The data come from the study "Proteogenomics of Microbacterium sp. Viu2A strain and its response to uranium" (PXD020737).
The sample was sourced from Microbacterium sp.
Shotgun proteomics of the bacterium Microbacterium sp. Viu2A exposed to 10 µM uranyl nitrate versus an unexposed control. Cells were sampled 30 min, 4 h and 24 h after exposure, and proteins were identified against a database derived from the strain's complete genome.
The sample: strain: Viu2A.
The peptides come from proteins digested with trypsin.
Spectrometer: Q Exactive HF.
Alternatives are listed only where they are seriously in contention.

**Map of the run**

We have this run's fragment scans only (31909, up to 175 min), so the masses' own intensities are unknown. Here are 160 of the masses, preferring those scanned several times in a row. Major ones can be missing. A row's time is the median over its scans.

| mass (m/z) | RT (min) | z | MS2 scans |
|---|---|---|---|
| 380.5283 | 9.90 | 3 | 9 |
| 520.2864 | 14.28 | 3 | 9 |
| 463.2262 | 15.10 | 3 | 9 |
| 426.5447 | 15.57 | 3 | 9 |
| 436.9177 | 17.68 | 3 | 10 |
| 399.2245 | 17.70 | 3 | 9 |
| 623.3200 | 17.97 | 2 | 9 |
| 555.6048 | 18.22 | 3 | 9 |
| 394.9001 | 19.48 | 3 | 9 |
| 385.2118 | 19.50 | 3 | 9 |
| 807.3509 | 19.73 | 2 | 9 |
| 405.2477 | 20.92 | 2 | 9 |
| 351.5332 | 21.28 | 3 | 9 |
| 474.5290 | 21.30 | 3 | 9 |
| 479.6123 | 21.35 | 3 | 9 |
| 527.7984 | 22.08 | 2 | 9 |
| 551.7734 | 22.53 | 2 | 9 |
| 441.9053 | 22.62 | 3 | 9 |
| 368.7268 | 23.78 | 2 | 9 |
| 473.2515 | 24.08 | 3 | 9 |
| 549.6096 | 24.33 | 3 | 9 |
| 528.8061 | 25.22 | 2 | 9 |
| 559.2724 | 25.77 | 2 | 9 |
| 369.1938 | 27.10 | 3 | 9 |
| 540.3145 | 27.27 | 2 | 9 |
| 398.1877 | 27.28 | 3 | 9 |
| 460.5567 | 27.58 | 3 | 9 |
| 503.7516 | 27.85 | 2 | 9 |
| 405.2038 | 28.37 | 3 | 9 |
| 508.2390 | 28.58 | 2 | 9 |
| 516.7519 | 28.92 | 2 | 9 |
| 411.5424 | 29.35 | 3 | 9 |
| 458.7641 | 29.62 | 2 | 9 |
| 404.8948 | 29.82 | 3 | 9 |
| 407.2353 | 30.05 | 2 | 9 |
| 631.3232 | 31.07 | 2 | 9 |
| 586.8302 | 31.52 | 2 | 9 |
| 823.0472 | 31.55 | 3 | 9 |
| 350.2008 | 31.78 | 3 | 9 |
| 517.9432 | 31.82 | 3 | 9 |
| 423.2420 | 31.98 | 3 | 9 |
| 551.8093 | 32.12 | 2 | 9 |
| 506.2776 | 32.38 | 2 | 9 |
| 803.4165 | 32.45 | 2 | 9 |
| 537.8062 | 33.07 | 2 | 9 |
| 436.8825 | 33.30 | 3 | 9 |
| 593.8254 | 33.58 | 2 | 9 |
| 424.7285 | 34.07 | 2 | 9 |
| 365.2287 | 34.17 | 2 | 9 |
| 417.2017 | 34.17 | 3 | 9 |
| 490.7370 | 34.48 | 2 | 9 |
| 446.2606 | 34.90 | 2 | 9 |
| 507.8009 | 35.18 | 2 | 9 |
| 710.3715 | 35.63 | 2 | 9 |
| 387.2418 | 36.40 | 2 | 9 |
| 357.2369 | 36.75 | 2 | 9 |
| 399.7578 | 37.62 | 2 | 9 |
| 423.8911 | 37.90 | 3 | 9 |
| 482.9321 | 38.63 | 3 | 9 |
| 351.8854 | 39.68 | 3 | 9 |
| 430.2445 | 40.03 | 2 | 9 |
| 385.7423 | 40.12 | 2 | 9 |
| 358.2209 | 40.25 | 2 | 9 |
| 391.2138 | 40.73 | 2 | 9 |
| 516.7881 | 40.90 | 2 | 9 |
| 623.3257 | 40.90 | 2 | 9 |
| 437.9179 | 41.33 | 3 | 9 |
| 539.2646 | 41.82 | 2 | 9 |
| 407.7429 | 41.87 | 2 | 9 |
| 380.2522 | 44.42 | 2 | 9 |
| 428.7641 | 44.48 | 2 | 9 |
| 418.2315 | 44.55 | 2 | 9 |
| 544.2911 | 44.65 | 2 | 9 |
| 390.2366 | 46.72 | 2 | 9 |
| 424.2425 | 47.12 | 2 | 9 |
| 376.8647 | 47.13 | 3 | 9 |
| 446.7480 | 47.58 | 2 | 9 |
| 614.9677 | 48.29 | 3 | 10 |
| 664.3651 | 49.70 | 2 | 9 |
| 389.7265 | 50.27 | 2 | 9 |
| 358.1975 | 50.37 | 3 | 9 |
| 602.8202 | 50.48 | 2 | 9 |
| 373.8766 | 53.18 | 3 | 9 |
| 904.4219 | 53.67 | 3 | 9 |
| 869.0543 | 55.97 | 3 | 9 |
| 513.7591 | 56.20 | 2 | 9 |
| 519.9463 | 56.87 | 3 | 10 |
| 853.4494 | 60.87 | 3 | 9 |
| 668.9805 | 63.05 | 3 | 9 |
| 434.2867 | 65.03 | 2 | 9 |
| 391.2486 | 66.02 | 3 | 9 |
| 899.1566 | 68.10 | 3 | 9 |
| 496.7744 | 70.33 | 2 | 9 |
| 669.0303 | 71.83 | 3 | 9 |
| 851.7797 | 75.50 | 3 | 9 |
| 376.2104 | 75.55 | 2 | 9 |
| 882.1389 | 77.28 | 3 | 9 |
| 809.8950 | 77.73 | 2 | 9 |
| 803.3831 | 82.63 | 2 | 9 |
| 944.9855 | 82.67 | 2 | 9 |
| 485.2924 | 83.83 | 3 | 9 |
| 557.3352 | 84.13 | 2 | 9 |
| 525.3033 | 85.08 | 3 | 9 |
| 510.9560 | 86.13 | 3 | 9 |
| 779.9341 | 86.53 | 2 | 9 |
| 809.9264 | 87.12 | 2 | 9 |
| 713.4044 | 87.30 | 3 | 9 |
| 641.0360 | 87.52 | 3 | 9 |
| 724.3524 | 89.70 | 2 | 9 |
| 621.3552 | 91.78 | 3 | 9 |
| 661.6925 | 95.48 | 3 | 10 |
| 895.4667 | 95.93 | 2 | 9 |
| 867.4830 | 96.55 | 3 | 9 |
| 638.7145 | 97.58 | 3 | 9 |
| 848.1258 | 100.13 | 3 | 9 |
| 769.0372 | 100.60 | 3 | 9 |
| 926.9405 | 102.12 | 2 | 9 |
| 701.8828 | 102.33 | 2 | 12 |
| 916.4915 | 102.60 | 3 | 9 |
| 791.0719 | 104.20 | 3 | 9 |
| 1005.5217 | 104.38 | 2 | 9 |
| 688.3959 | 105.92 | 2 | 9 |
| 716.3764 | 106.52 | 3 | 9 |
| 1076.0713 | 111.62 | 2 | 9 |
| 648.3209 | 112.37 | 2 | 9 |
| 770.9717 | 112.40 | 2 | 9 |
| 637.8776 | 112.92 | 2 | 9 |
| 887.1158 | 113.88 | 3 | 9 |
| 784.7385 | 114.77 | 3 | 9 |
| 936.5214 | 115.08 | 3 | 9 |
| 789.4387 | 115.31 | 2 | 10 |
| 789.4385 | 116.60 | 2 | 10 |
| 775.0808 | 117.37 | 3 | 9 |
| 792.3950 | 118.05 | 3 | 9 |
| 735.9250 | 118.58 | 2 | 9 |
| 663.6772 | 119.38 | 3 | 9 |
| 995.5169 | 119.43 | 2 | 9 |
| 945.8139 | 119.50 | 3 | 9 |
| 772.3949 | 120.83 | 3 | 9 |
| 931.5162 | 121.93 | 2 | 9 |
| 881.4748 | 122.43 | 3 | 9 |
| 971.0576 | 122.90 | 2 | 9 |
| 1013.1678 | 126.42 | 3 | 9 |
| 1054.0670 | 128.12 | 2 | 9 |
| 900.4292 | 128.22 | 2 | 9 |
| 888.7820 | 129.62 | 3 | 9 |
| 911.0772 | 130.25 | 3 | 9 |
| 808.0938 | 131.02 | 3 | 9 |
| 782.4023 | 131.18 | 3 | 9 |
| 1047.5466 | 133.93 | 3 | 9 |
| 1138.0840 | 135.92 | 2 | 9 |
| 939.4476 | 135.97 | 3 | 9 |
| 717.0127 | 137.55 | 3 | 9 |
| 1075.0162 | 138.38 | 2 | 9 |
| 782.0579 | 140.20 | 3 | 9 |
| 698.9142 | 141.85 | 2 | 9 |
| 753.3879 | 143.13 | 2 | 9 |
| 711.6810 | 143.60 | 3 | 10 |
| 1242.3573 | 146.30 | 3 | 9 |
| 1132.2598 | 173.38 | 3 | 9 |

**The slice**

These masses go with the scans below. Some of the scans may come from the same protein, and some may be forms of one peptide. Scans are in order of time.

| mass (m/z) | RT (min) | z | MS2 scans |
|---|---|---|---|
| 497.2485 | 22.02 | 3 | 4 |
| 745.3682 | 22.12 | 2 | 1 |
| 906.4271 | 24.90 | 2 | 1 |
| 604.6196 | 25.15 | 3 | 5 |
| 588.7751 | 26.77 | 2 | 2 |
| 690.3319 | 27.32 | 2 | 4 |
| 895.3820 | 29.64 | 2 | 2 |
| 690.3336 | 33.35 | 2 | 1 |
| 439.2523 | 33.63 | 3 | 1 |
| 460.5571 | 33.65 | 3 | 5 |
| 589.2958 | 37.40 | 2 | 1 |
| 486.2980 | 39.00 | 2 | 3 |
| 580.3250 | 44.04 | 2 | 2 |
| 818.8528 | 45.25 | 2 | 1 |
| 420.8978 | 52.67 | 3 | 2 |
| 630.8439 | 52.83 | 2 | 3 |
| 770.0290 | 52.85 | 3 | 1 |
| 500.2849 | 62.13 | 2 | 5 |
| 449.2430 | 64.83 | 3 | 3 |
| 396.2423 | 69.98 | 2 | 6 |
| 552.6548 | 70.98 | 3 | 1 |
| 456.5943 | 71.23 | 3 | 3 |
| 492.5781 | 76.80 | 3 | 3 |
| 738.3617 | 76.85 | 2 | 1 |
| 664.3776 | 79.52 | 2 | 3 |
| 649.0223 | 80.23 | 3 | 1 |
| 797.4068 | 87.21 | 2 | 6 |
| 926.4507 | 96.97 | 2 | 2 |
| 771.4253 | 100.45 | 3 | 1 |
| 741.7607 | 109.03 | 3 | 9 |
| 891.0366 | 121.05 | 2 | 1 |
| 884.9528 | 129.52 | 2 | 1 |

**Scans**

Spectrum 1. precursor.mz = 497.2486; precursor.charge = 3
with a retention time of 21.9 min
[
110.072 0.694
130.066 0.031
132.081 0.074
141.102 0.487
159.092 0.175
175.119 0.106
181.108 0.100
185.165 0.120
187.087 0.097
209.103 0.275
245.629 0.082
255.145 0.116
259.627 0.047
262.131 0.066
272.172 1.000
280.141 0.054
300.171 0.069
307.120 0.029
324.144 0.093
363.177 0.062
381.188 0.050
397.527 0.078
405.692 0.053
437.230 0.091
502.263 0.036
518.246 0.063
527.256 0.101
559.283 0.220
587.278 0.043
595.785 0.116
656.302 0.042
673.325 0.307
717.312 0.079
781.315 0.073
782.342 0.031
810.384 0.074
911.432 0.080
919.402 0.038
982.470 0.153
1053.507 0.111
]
Best hit: LWHAATHNGTEPR (confidence 0.99)
Fragment assignments: 175.119 y1; 272.172 y2; 502.263 y4; 559.283 y5; 673.325 y6; 810.384 y7; 405.692 y7++; 911.432 y8; 982.470 y9; 1053.507 y10; 527.256 y10++; 595.785 y11++; 397.527 y11+++; 300.171 b2; 437.230 b3; 255.145 y2-NH3; 656.302 y6-NH3; 518.246 y10-H2O++; 587.278 y11-NH3++; 245.629 b4-H2O++; 181.108 HA-CO internal; 209.103 HA internal; 280.141 HAA internal; 324.144 WH internal; 381.188 HAAT internal; 110.072 immonium H; 159.092 immonium W

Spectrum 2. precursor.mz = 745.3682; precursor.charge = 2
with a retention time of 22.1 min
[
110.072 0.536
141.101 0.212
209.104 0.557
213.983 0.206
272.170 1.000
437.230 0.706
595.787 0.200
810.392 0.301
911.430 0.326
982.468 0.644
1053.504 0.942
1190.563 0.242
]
Same neutral mass as scan 1, at another charge and at about the same time. Recurring here: scan 1's b3, y2, y7, y8, y9, y10 and y11++.
Best hit: LWHAATHNGTEPR (confidence 0.99)
Fragment assignments: 272.170 y2; 810.392 y7; 911.430 y8; 982.468 y9; 1053.504 y10; 1190.563 y11; 595.787 y11++; 437.230 b3; 209.104 HA internal; 110.072 immonium H

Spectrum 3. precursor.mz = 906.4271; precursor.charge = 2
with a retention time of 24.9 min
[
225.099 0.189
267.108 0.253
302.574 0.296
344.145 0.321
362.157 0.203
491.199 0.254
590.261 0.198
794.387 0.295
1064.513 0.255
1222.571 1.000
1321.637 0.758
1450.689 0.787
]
Best hit: SHHEVGTGGQQEINYR (confidence 0.90)
Fragment assignments: 1064.513 y9; 1222.571 y11; 1321.637 y12; 1450.689 y13; 794.387 y14++; 225.099 b2; 362.157 b3; 491.199 b4; 590.261 b5; 344.145 b3-H2O; 267.108 HE internal

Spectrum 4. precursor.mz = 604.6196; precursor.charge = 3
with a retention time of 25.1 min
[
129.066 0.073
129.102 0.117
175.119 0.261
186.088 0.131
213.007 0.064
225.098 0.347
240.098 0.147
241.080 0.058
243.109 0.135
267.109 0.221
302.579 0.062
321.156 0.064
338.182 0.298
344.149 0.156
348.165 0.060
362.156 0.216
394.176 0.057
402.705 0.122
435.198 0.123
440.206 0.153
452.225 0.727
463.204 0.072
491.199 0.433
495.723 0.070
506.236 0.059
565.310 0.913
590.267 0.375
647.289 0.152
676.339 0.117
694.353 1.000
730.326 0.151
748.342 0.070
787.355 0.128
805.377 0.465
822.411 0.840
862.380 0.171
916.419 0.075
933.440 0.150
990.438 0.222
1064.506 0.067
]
The same neutral mass as scan 3, at another charge and at about the same time. The peaks in common include that scan's b2, b3, b4, b5 and y9.
Best hit: SHHEVGTGGQQEINYR (confidence 0.99)
Fragment assignments: 175.119 y1; 338.182 y2; 452.225 y3; 565.310 y4; 694.353 y5; 822.411 y6; 1064.506 y9; 225.098 b2; 362.156 b3; 491.199 b4; 590.267 b5; 647.289 b6; 748.342 b7; 862.380 b9; 990.438 b10; 495.723 b10++; 321.156 y2-NH3; 435.198 y3-NH3; 676.339 y5-H2O; 805.377 y6-NH3; 402.705 y6-H2O++; 933.440 y7-NH3; 344.149 b3-H2O; 730.326 b7-H2O; 787.355 b8-H2O; 394.176 b8-H2O++; 463.204 a4; 186.088 GQ internal; 243.109 GGQ internal; 267.109 HE internal

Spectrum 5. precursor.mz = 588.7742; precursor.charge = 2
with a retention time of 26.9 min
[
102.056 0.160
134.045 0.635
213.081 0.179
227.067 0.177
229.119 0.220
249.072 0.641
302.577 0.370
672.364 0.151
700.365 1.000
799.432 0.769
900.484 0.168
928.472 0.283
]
Best hit: VDRETVVEDD (confidence 0.90)
Fragment assignments: 134.045 y1; 249.072 y2; 700.365 b6; 799.432 b7; 928.472 b8; 672.364 a6; 900.484 a8; 229.119 VE internal; 102.056 immonium E

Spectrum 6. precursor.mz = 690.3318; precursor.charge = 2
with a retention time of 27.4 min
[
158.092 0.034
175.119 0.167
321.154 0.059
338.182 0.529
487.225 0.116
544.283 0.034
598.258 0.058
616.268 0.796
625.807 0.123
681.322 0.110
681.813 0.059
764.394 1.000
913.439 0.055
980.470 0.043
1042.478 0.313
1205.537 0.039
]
Best hit: ENRTDPSIEYR (confidence 0.99)
Fragment assignments: 175.119 y1; 338.182 y2; 764.394 y6; 980.470 y8; 625.807 y10++; 616.268 b5; 913.439 b8; 1042.478 b9; 1205.537 b10; 158.092 y1-NH3; 321.154 y2-NH3; 598.258 b5-H2O; 681.322 precursor-H2O++; 681.813 precursor-NH3++; 487.225 NRTD internal

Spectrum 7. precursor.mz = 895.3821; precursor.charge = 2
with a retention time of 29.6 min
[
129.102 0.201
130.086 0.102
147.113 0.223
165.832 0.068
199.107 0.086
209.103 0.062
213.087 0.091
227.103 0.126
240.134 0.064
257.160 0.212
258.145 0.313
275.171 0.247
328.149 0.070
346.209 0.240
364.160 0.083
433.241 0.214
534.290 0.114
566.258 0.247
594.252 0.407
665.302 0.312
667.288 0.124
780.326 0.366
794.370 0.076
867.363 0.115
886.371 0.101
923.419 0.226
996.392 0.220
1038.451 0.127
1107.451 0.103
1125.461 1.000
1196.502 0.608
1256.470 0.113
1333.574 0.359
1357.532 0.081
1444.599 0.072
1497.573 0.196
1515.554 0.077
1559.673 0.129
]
Best hit: (ac)-STPEHASDEEMTSAQK (confidence 0.99)
Fragment assignments: 147.113 y1; 275.171 y2; 346.209 y3; 433.241 y4; 534.290 y5; 794.370 y7; 923.419 y8; 1038.451 y9; 1125.461 y10; 1196.502 y11; 1333.574 y12; 667.288 y12++; 1559.673 y14; 780.326 y14++; 328.149 b3; 594.252 b5; 665.302 b6; 867.363 b8; 996.392 b9; 1256.470 b11; 1357.532 b12; 129.102 y1-H2O; 130.086 y1-NH3; 257.160 y2-H2O; 258.145 y2-NH3; 1107.451 y10-H2O; 1444.599 y13-H2O; 213.087 b2-H2O; 1497.573 b14-H2O; 566.258 a5; 886.371 precursor-H2O++; 199.107 TP internal; 209.103 HA internal; 227.103 PE internal; 364.160 PEH internal

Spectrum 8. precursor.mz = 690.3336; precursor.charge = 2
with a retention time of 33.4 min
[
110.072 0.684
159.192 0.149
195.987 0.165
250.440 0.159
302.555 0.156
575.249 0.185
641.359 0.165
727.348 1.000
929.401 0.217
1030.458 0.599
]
Best hit: VLHTSDPEYYR (confidence 0.90)
Fragment assignments: 727.348 y5; 929.401 y7; 1030.458 y8; 575.249 y9-H2O++; 110.072 immonium H

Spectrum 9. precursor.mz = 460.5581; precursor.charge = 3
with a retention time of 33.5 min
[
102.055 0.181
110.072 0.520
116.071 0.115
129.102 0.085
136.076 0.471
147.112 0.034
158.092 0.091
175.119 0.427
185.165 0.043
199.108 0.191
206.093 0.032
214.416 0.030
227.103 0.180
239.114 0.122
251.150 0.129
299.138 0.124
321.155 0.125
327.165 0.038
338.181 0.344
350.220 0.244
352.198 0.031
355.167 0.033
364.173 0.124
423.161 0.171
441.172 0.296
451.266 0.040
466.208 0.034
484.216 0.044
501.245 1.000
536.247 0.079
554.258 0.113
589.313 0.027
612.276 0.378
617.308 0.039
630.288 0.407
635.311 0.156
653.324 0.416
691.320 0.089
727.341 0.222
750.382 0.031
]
Best hit: VLHTSDPEYYR (confidence 0.99)
Fragment assignments: 175.119 y1; 338.181 y2; 501.245 y3; 630.288 y4; 727.341 y5; 364.173 y5++; 350.220 b3; 451.266 b4; 653.324 b6; 327.165 b6++; 750.382 b7; 158.092 y1-NH3; 321.155 y2-NH3; 484.216 y3-NH3; 612.276 y4-H2O; 355.167 y5-H2O++; 635.311 b6-H2O; 185.165 a2; 199.108 PE-CO internal; 227.103 PE internal; 239.114 HT internal; 251.150 LH internal; 352.198 LHT internal; 441.172 HTSD internal; 102.055 immonium E; 110.072 immonium H; 136.076 immonium Y

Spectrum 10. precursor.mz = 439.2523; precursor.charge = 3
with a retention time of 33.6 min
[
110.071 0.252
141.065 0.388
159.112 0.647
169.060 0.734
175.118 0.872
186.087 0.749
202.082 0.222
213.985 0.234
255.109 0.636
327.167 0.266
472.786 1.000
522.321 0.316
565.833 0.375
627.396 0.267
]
Best hit: ANSVSGGVTVLRR (confidence 0.90)
Fragment assignments: 175.118 y1; 472.786 y9++; 522.321 y10++; 565.833 y11++; 186.087 b2; 627.396 y5-NH3; 169.060 b2-NH3; 255.109 b3-H2O; 202.082 NS internal

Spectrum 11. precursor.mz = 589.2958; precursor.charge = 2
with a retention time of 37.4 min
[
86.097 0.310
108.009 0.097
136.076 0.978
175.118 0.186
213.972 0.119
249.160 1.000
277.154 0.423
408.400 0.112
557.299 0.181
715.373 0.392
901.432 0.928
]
Best hit: YIADGTPVADR (confidence 0.90)
Fragment assignments: 175.118 y1; 557.299 y5; 715.373 y7; 901.432 y9; 277.154 b2; 249.160 a2; 86.097 immonium L/I; 136.076 immonium Y

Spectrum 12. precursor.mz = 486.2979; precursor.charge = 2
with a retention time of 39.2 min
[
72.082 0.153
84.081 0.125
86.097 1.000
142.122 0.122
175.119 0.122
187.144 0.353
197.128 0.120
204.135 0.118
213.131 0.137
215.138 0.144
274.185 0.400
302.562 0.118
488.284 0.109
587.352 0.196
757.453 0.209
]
Best hit: ITAVVQVGGK (confidence 0.90)
Fragment assignments: 204.135 y2; 488.284 y5; 587.352 y6; 757.453 y8; 215.138 b2; 197.128 b2-H2O; 187.144 a2; 72.082 immonium V; 84.081 immonium K-NH3; 86.097 immonium L/I

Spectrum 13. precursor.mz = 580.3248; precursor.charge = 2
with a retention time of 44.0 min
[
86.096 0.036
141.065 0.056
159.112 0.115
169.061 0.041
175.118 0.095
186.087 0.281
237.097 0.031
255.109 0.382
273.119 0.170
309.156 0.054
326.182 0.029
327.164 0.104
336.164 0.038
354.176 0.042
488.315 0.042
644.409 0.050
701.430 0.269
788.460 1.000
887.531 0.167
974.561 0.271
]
Best hit: ANSVSGGVTVLR (confidence 0.99)
Fragment assignments: 175.118 y1; 488.315 y4; 644.409 y6; 701.430 y7; 788.460 y8; 887.531 y9; 974.561 y10; 186.087 b2; 273.119 b3; 169.061 b2-NH3; 255.109 b3-H2O; 354.176 b4-H2O; 86.096 immonium L/I

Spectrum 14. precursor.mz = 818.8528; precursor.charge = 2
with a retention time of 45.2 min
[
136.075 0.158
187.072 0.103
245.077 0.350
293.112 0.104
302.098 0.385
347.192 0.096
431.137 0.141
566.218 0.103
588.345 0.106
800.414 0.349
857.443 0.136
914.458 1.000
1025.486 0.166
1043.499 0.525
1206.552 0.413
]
Best hit: ADDEYEGGPDQLAEK (confidence 0.99)
Fragment assignments: 347.192 y3; 800.414 y7; 857.443 y8; 914.458 y9; 1043.499 y10; 1206.552 y11; 187.072 b2; 302.098 b3; 431.137 b4; 1025.486 y10-H2O; 245.077 DE internal; 293.112 EY internal; 136.075 immonium Y

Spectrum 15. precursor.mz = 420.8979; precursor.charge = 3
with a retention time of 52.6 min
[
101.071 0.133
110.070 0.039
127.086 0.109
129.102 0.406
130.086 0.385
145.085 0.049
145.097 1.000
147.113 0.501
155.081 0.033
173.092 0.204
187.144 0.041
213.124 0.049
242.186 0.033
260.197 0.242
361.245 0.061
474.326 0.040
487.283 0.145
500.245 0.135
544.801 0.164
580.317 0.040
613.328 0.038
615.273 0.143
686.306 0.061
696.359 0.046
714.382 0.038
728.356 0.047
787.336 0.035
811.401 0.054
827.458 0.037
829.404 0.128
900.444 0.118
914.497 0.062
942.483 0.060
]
Best hit: TADLRDDITLK (confidence 0.99)
Fragment assignments: 147.113 y1; 260.197 y2; 361.245 y3; 474.326 y4; 487.283 y8++; 544.801 y9++; 580.317 y10++; 173.092 b2; 900.444 b8; 129.102 y1-H2O; 130.086 y1-NH3; 242.186 y2-H2O; 155.081 b2-H2O; 145.097 a2; 500.245 DLRD internal

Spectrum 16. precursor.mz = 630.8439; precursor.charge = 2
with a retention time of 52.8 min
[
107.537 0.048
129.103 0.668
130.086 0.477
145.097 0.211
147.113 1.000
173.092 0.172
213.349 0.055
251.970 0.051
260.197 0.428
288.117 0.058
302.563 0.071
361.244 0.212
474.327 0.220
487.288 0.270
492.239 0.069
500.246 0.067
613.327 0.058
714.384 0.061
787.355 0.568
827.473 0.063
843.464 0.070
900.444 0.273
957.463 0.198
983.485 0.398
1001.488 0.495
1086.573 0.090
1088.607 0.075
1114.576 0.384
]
The same neutral mass as scan 15, at another charge and at about the same time. The peaks in common include scan 15's b2, b8, y1, y2, y3, y4 and y8++.
Best hit: TADLRDDITLK (confidence 0.99)
Fragment assignments: 147.113 y1; 260.197 y2; 361.244 y3; 474.327 y4; 487.288 y8++; 1088.607 y9; 173.092 b2; 288.117 b3; 787.355 b7; 900.444 b8; 1001.488 b9; 1114.576 b10; 129.103 y1-H2O; 130.086 y1-NH3; 843.464 y7-NH3; 983.485 b9-H2O; 492.239 b9-H2O++; 145.097 a2; 1086.573 a10; 500.246 DLRD internal

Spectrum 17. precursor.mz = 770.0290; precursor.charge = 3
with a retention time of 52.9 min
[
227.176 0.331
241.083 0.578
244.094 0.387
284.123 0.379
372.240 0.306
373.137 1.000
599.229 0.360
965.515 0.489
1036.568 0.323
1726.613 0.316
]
Best hit: (ac)-SENLSTAPADDEAPSAHAIQNK (confidence 0.60)
Fragment assignments: 965.515 y9; 1036.568 y10; 373.137 b3; 241.083 b2-H2O; 244.094 EN internal; 284.123 PAD internal; 599.229 PADDEA internal

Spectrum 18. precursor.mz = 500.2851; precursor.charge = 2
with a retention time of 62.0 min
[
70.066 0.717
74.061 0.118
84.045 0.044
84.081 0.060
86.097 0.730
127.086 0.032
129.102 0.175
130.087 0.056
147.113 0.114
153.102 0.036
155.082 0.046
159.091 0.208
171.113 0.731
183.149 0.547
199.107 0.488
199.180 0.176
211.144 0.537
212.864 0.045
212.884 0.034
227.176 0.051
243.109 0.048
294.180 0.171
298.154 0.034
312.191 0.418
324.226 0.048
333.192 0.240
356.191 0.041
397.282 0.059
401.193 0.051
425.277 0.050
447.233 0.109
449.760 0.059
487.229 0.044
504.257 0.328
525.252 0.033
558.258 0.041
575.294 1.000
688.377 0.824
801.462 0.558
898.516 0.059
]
Best hit: TPLIAGNWK (confidence 0.99)
Fragment assignments: 147.113 y1; 333.192 y2; 447.233 y3; 504.257 y4; 575.294 y5; 688.377 y6; 801.462 y7; 898.516 y8; 449.760 y8++; 199.107 b2; 312.191 b3; 425.277 b4; 129.102 y1-H2O; 130.087 y1-NH3; 487.229 y4-NH3; 294.180 b3-H2O; 74.061 a1; 171.113 a2; 397.282 a4; 183.149 PL-CO internal; 199.180 LI-CO internal; 211.144 PL internal; 227.176 LI internal; 243.109 AGN internal; 324.226 PLI internal; 356.191 IAGN internal; 70.066 immonium P; 84.081 immonium K-NH3; 86.097 immonium L/I; 159.091 immonium W

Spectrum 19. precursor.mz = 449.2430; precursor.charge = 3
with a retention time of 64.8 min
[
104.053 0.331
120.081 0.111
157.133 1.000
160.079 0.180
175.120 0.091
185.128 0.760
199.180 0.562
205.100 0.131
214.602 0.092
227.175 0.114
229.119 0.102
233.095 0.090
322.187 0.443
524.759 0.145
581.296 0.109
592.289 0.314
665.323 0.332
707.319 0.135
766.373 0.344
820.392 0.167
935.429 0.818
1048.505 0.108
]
Best hit: LALIDLDC(cam)REK (confidence 0.99)
Fragment assignments: 592.289 y4; 707.319 y5; 820.392 y6; 935.429 y7; 1048.505 y8; 524.759 y8++; 581.296 y9++; 185.128 b2; 157.133 a2; 199.180 LI-CO internal; 227.175 LI internal; 229.119 ID internal

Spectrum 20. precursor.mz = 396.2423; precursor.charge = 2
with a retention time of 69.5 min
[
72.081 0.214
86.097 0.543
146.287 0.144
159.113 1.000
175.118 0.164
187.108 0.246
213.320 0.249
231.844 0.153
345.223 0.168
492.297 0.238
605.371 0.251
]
Best hit: SVLFLGR (confidence 0.99)
Fragment assignments: 175.118 y1; 345.223 y3; 492.297 y4; 605.371 y5; 187.108 b2; 159.113 a2; 72.081 immonium V; 86.097 immonium L/I

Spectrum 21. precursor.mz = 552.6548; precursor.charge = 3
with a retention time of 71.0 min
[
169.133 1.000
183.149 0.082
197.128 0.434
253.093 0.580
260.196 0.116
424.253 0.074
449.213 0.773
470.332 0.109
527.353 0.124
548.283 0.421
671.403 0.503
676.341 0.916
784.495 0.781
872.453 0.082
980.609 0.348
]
Best hit: HDPVVQPVLGSGPILK (confidence 0.99)
Fragment assignments: 260.196 y2; 470.332 y4; 527.353 y5; 671.403 y7; 784.495 y8; 980.609 y10; 253.093 b2; 449.213 b4; 548.283 b5; 676.341 b6; 872.453 b8; 169.133 PV-CO internal; 197.128 PV internal; 424.253 PVVQ internal

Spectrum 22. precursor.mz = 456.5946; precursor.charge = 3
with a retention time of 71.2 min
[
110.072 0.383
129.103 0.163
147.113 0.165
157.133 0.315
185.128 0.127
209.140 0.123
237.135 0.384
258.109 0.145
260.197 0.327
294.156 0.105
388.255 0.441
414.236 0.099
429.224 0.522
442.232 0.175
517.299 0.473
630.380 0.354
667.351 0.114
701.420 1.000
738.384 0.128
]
Best hit: HVGYPIALEGALK (confidence 0.99)
Fragment assignments: 147.113 y1; 260.197 y2; 388.255 y4; 517.299 y5; 630.380 y6; 701.420 y7; 237.135 b2; 294.156 b3; 667.351 b6; 738.384 b7; 129.103 y1-H2O; 209.140 a2; 157.133 IA-CO internal; 185.128 IA internal; 258.109 EGA internal; 110.072 immonium H

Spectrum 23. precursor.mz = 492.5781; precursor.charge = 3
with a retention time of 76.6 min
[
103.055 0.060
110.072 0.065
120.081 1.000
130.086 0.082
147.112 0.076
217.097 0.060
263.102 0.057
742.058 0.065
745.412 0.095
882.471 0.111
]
Best hit: FDTMVHAADDILK (confidence 0.90)
Fragment assignments: 147.112 y1; 745.412 y7; 882.471 y8; 263.102 b2; 130.086 y1-NH3; 110.072 immonium H; 120.081 immonium F

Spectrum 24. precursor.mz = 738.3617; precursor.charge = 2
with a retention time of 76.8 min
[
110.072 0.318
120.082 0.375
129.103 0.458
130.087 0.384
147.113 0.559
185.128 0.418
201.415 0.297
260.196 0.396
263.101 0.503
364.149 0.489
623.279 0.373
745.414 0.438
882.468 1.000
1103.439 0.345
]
Same neutral mass as scan 23, in a different charge state and at about the same time. Recurring here: that scan's b2, y1, y7 and y8.
Best hit: FDTMVHAADDILK (confidence 0.99)
Fragment assignments: 147.113 y1; 260.196 y2; 745.414 y7; 882.468 y8; 263.101 b2; 364.149 b3; 1103.439 b10; 129.103 y1-H2O; 130.087 y1-NH3; 110.072 immonium H; 120.082 immonium F

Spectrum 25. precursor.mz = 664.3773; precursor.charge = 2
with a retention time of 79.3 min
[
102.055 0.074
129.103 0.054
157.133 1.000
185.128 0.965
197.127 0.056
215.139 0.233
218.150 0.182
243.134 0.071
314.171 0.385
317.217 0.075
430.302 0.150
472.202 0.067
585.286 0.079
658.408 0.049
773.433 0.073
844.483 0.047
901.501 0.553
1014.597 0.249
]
Best hit: ALEIGADEVLVAK (confidence 0.99)
Fragment assignments: 218.150 y2; 317.217 y3; 430.302 y4; 658.408 y6; 773.433 y7; 844.483 y8; 901.501 y9; 1014.597 y10; 185.128 b2; 314.171 b3; 129.103 y1-H2O; 157.133 a2; 215.139 LE-CO internal; 243.134 LE internal; 102.055 immonium E

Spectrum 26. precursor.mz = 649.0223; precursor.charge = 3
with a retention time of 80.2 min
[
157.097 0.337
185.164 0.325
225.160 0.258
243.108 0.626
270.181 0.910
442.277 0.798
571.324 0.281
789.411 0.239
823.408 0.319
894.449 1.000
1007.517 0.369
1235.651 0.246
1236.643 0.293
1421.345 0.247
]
Best hit: VGLVGGQVDIIAHDEPGIR (confidence 0.90)
Fragment assignments: 442.277 y4; 571.324 y5; 823.408 y7; 894.449 y8; 1007.517 y9; 1235.651 y11; 157.097 b2; 270.181 b3; 243.108 GGQ internal

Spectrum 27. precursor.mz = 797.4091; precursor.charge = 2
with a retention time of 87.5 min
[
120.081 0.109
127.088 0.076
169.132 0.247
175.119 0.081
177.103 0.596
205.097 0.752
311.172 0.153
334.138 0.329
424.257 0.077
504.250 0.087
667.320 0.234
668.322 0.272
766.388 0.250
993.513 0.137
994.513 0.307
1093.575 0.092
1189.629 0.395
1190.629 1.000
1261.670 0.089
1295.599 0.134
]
Best hit: GFEAPVNLVYSAGNR (confidence 0.99)
Fragment assignments: 175.119 y1; 504.250 y5; 667.320 y6; 766.388 y7; 993.513 y9; 1189.629 y11; 205.097 b2; 334.138 b3; 177.103 a2; 311.172 PVN internal; 424.257 PVNL internal; 120.081 immonium F

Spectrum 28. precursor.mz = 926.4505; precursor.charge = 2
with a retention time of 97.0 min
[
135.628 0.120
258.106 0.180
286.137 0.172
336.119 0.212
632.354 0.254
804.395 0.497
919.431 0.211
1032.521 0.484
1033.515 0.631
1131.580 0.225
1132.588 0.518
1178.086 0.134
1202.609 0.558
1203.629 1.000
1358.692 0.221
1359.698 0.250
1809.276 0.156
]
Best hit: GYDSAGVAVIDGDGVLGMR (confidence 0.90)
Fragment assignments: 632.354 y6; 804.395 y8; 919.431 y9; 1032.521 y10; 1131.580 y11; 1202.609 y12; 1358.692 y14; 336.119 b3; 286.137 IDG internal; 1359.698 y14 iso1

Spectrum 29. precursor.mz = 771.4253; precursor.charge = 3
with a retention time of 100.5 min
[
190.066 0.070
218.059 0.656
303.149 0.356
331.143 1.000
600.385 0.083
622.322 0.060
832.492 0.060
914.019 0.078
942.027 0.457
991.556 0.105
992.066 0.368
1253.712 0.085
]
Best hit: C(cam)GIVGYVGPRPSQDILLAGLAR (confidence 0.90)
Fragment assignments: 600.385 y6; 1253.712 y12; 942.027 y18++; 991.556 y19++; 218.059 b2; 331.143 b3; 622.322 b12++; 190.066 a2; 303.149 a3

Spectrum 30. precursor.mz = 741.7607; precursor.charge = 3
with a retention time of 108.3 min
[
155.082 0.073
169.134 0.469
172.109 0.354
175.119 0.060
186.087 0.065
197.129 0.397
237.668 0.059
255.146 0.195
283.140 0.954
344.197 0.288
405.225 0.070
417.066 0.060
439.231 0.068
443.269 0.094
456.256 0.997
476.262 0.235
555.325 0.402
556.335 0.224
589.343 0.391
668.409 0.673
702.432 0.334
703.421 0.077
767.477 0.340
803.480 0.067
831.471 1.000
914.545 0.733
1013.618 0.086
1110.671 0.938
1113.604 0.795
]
Best hit: HGPIALIEPGQPVFVLVPSPR (confidence 0.99)
Fragment assignments: 175.119 y1; 456.256 y4; 555.325 y5; 668.409 y6; 767.477 y7; 914.545 y8; 1013.618 y9; 1110.671 y10; 405.225 b4; 476.262 b5; 589.343 b6; 702.432 b7; 831.471 b8; 1113.604 b11; 255.146 y2-NH3; 439.231 y4-NH3; 803.480 a8; 155.082 GP internal; 169.134 PV-CO internal; 186.087 GQ internal; 197.129 PV internal; 283.140 PGQ internal; 344.197 PVF internal; 443.269 PVFV internal

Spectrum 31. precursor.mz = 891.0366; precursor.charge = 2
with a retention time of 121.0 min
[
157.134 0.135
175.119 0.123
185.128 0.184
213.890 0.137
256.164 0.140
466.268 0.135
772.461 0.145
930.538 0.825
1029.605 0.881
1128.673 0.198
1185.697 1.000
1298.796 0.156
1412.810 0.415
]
Best hit: AIALNLGVVSAGALVSGLR (confidence 0.99)
Fragment assignments: 175.119 y1; 772.461 y8; 930.538 y10; 1029.605 y11; 1128.673 y12; 1185.697 y13; 1298.796 y14; 1412.810 y15; 185.128 b2; 256.164 b3; 466.268 b5-NH3; 157.134 a2

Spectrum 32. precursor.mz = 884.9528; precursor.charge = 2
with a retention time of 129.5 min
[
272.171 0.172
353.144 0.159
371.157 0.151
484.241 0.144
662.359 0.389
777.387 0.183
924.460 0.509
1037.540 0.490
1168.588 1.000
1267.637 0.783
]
Best hit: EASTLVMLFDIYNPR (confidence 0.99)
Fragment assignments: 272.171 y2; 662.359 y5; 777.387 y6; 924.460 y7; 1037.540 y8; 1168.588 y9; 1267.637 y10; 371.157 b4-H2O; 484.241 b5-H2O

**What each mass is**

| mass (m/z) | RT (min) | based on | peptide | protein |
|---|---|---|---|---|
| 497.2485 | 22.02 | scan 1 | LWHAATHNGTEPR | Uncharacterized protein (A0A4Y4B7N7) |
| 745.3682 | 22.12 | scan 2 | LWHAATHNGTEPR | Uncharacterized protein (A0A4Y4B7N7) |
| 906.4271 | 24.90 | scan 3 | SHHEVGTGGQQEINYR | glnA |
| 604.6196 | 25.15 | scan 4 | SHHEVGTGGQQEINYR | glnA |
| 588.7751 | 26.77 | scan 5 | VDRETVVEDD | Potassium transporter Trk (A0ACD4B6U3) |
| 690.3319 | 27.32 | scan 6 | ENRTDPSIEYR | Uncharacterized protein (A0A4Y4B7N7) |
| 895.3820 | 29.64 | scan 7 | (ac)-STPEHASDEEMTSAQK | Multidrug transporter (A0ACD4B5H9) |
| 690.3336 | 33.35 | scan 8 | VLHTSDPEYYR | leuS |
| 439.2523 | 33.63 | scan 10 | ANSVSGGVTVLRR | DUF4097 domain-containing protein (A0AAD3X0Q0) |
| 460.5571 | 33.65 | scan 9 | VLHTSDPEYYR | leuS |
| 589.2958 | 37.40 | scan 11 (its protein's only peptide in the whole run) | YIADGTPVADR | Alpha/beta hydrolase (A0ACD4B601) (rests on one peptide) |
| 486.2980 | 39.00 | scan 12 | ITAVVQVGGK | leuS |
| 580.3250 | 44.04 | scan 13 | ANSVSGGVTVLR | DUF4097 domain-containing protein (A0AAD3X0Q0) |
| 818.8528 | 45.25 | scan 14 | ADDEYEGGPDQLAEK | der |
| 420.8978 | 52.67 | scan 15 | TADLRDDITLK | glnA |
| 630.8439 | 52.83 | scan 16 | TADLRDDITLK | glnA |
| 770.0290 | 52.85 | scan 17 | (ac)-SENLSTAPADDEAPSAHAIQNK (uncertain) | leuS, if the peptide is right |
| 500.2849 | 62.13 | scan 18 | TPLIAGNWK | tpiA |
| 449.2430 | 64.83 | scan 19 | LALIDLDC(cam)REK | Uncharacterized protein (A0ACD4BA39) |
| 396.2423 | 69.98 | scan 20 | SVLFLGR | glmS |
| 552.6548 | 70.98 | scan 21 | HDPVVQPVLGSGPILK | M18 family aminopeptidase (A0AAJ5VA27) |
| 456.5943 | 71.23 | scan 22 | HVGYPIALEGALK | glmS |
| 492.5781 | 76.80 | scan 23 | FDTMVHAADDILK | glnA |
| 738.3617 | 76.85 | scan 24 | FDTMVHAADDILK | glnA |
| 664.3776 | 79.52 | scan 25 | ALEIGADEVLVAK | pyrH |
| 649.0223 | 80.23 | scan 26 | VGLVGGQVDIIAHDEPGIR | DUF4097 domain-containing protein (A0AAD3X0Q0) |
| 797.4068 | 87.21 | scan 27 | GFEAPVNLVYSAGNR | glnA |
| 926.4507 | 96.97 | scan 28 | GYDSAGVAVIDGDGVLGMR | glmS |
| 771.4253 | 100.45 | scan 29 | C(cam)GIVGYVGPRPSQDILLAGLAR | glmS |
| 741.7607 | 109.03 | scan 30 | HGPIALIEPGQPVFVLVPSPR | glmS |
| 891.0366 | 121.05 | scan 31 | AIALNLGVVSAGALVSGLR | DUF4097 domain-containing protein (A0AAD3X0Q0) |
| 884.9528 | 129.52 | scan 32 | EASTLVMLFDIYNPR | glnA |

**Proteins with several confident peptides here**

- Scans 1, 2 and 6: 2 peptides of Uncharacterized protein (F6W70_09220, A0A4Y4B7N7, Microbacterium maritypicum). These scans cover residues 151-161 and 177-189 of its 257 residues.
- Scans 3, 4, 15, 16, 23, 24, 27 and 32: 5 peptides of Type I glutamate--ammonia ligase (glnA, A0ACD4BAB0, Microbacterium maritypicum). These scans cover residues 84-98, 191-201, 212-240 and 329-343 of its 474 residues.
- Scans 8, 9 and 12: 2 peptides of Leucine--tRNA ligase (leuS, A0A4Y4B777, Microbacterium maritypicum). These scans cover residues 140-150 and 802-811 of its 863 residues. Scan 17 may belong here too.
- Scans 10, 13, 26 and 31: 4 peptides of DUF4097 domain-containing protein (F6W70_11815, A0AAD3X0Q0, Microbacterium maritypicum). These scans cover residues 25-43, 98-116 and 254-266 of its 279 residues.
- Scans 20, 22, 28, 29 and 30: 5 peptides of Glutamine--fructose-6-phosphate aminotransferase [isomerizing] (glmS, A0AAD3ZYG9, Microbacterium maritypicum). These scans cover residues 2-23, 28-46, 469-488 and 507-527 of its 615 residues.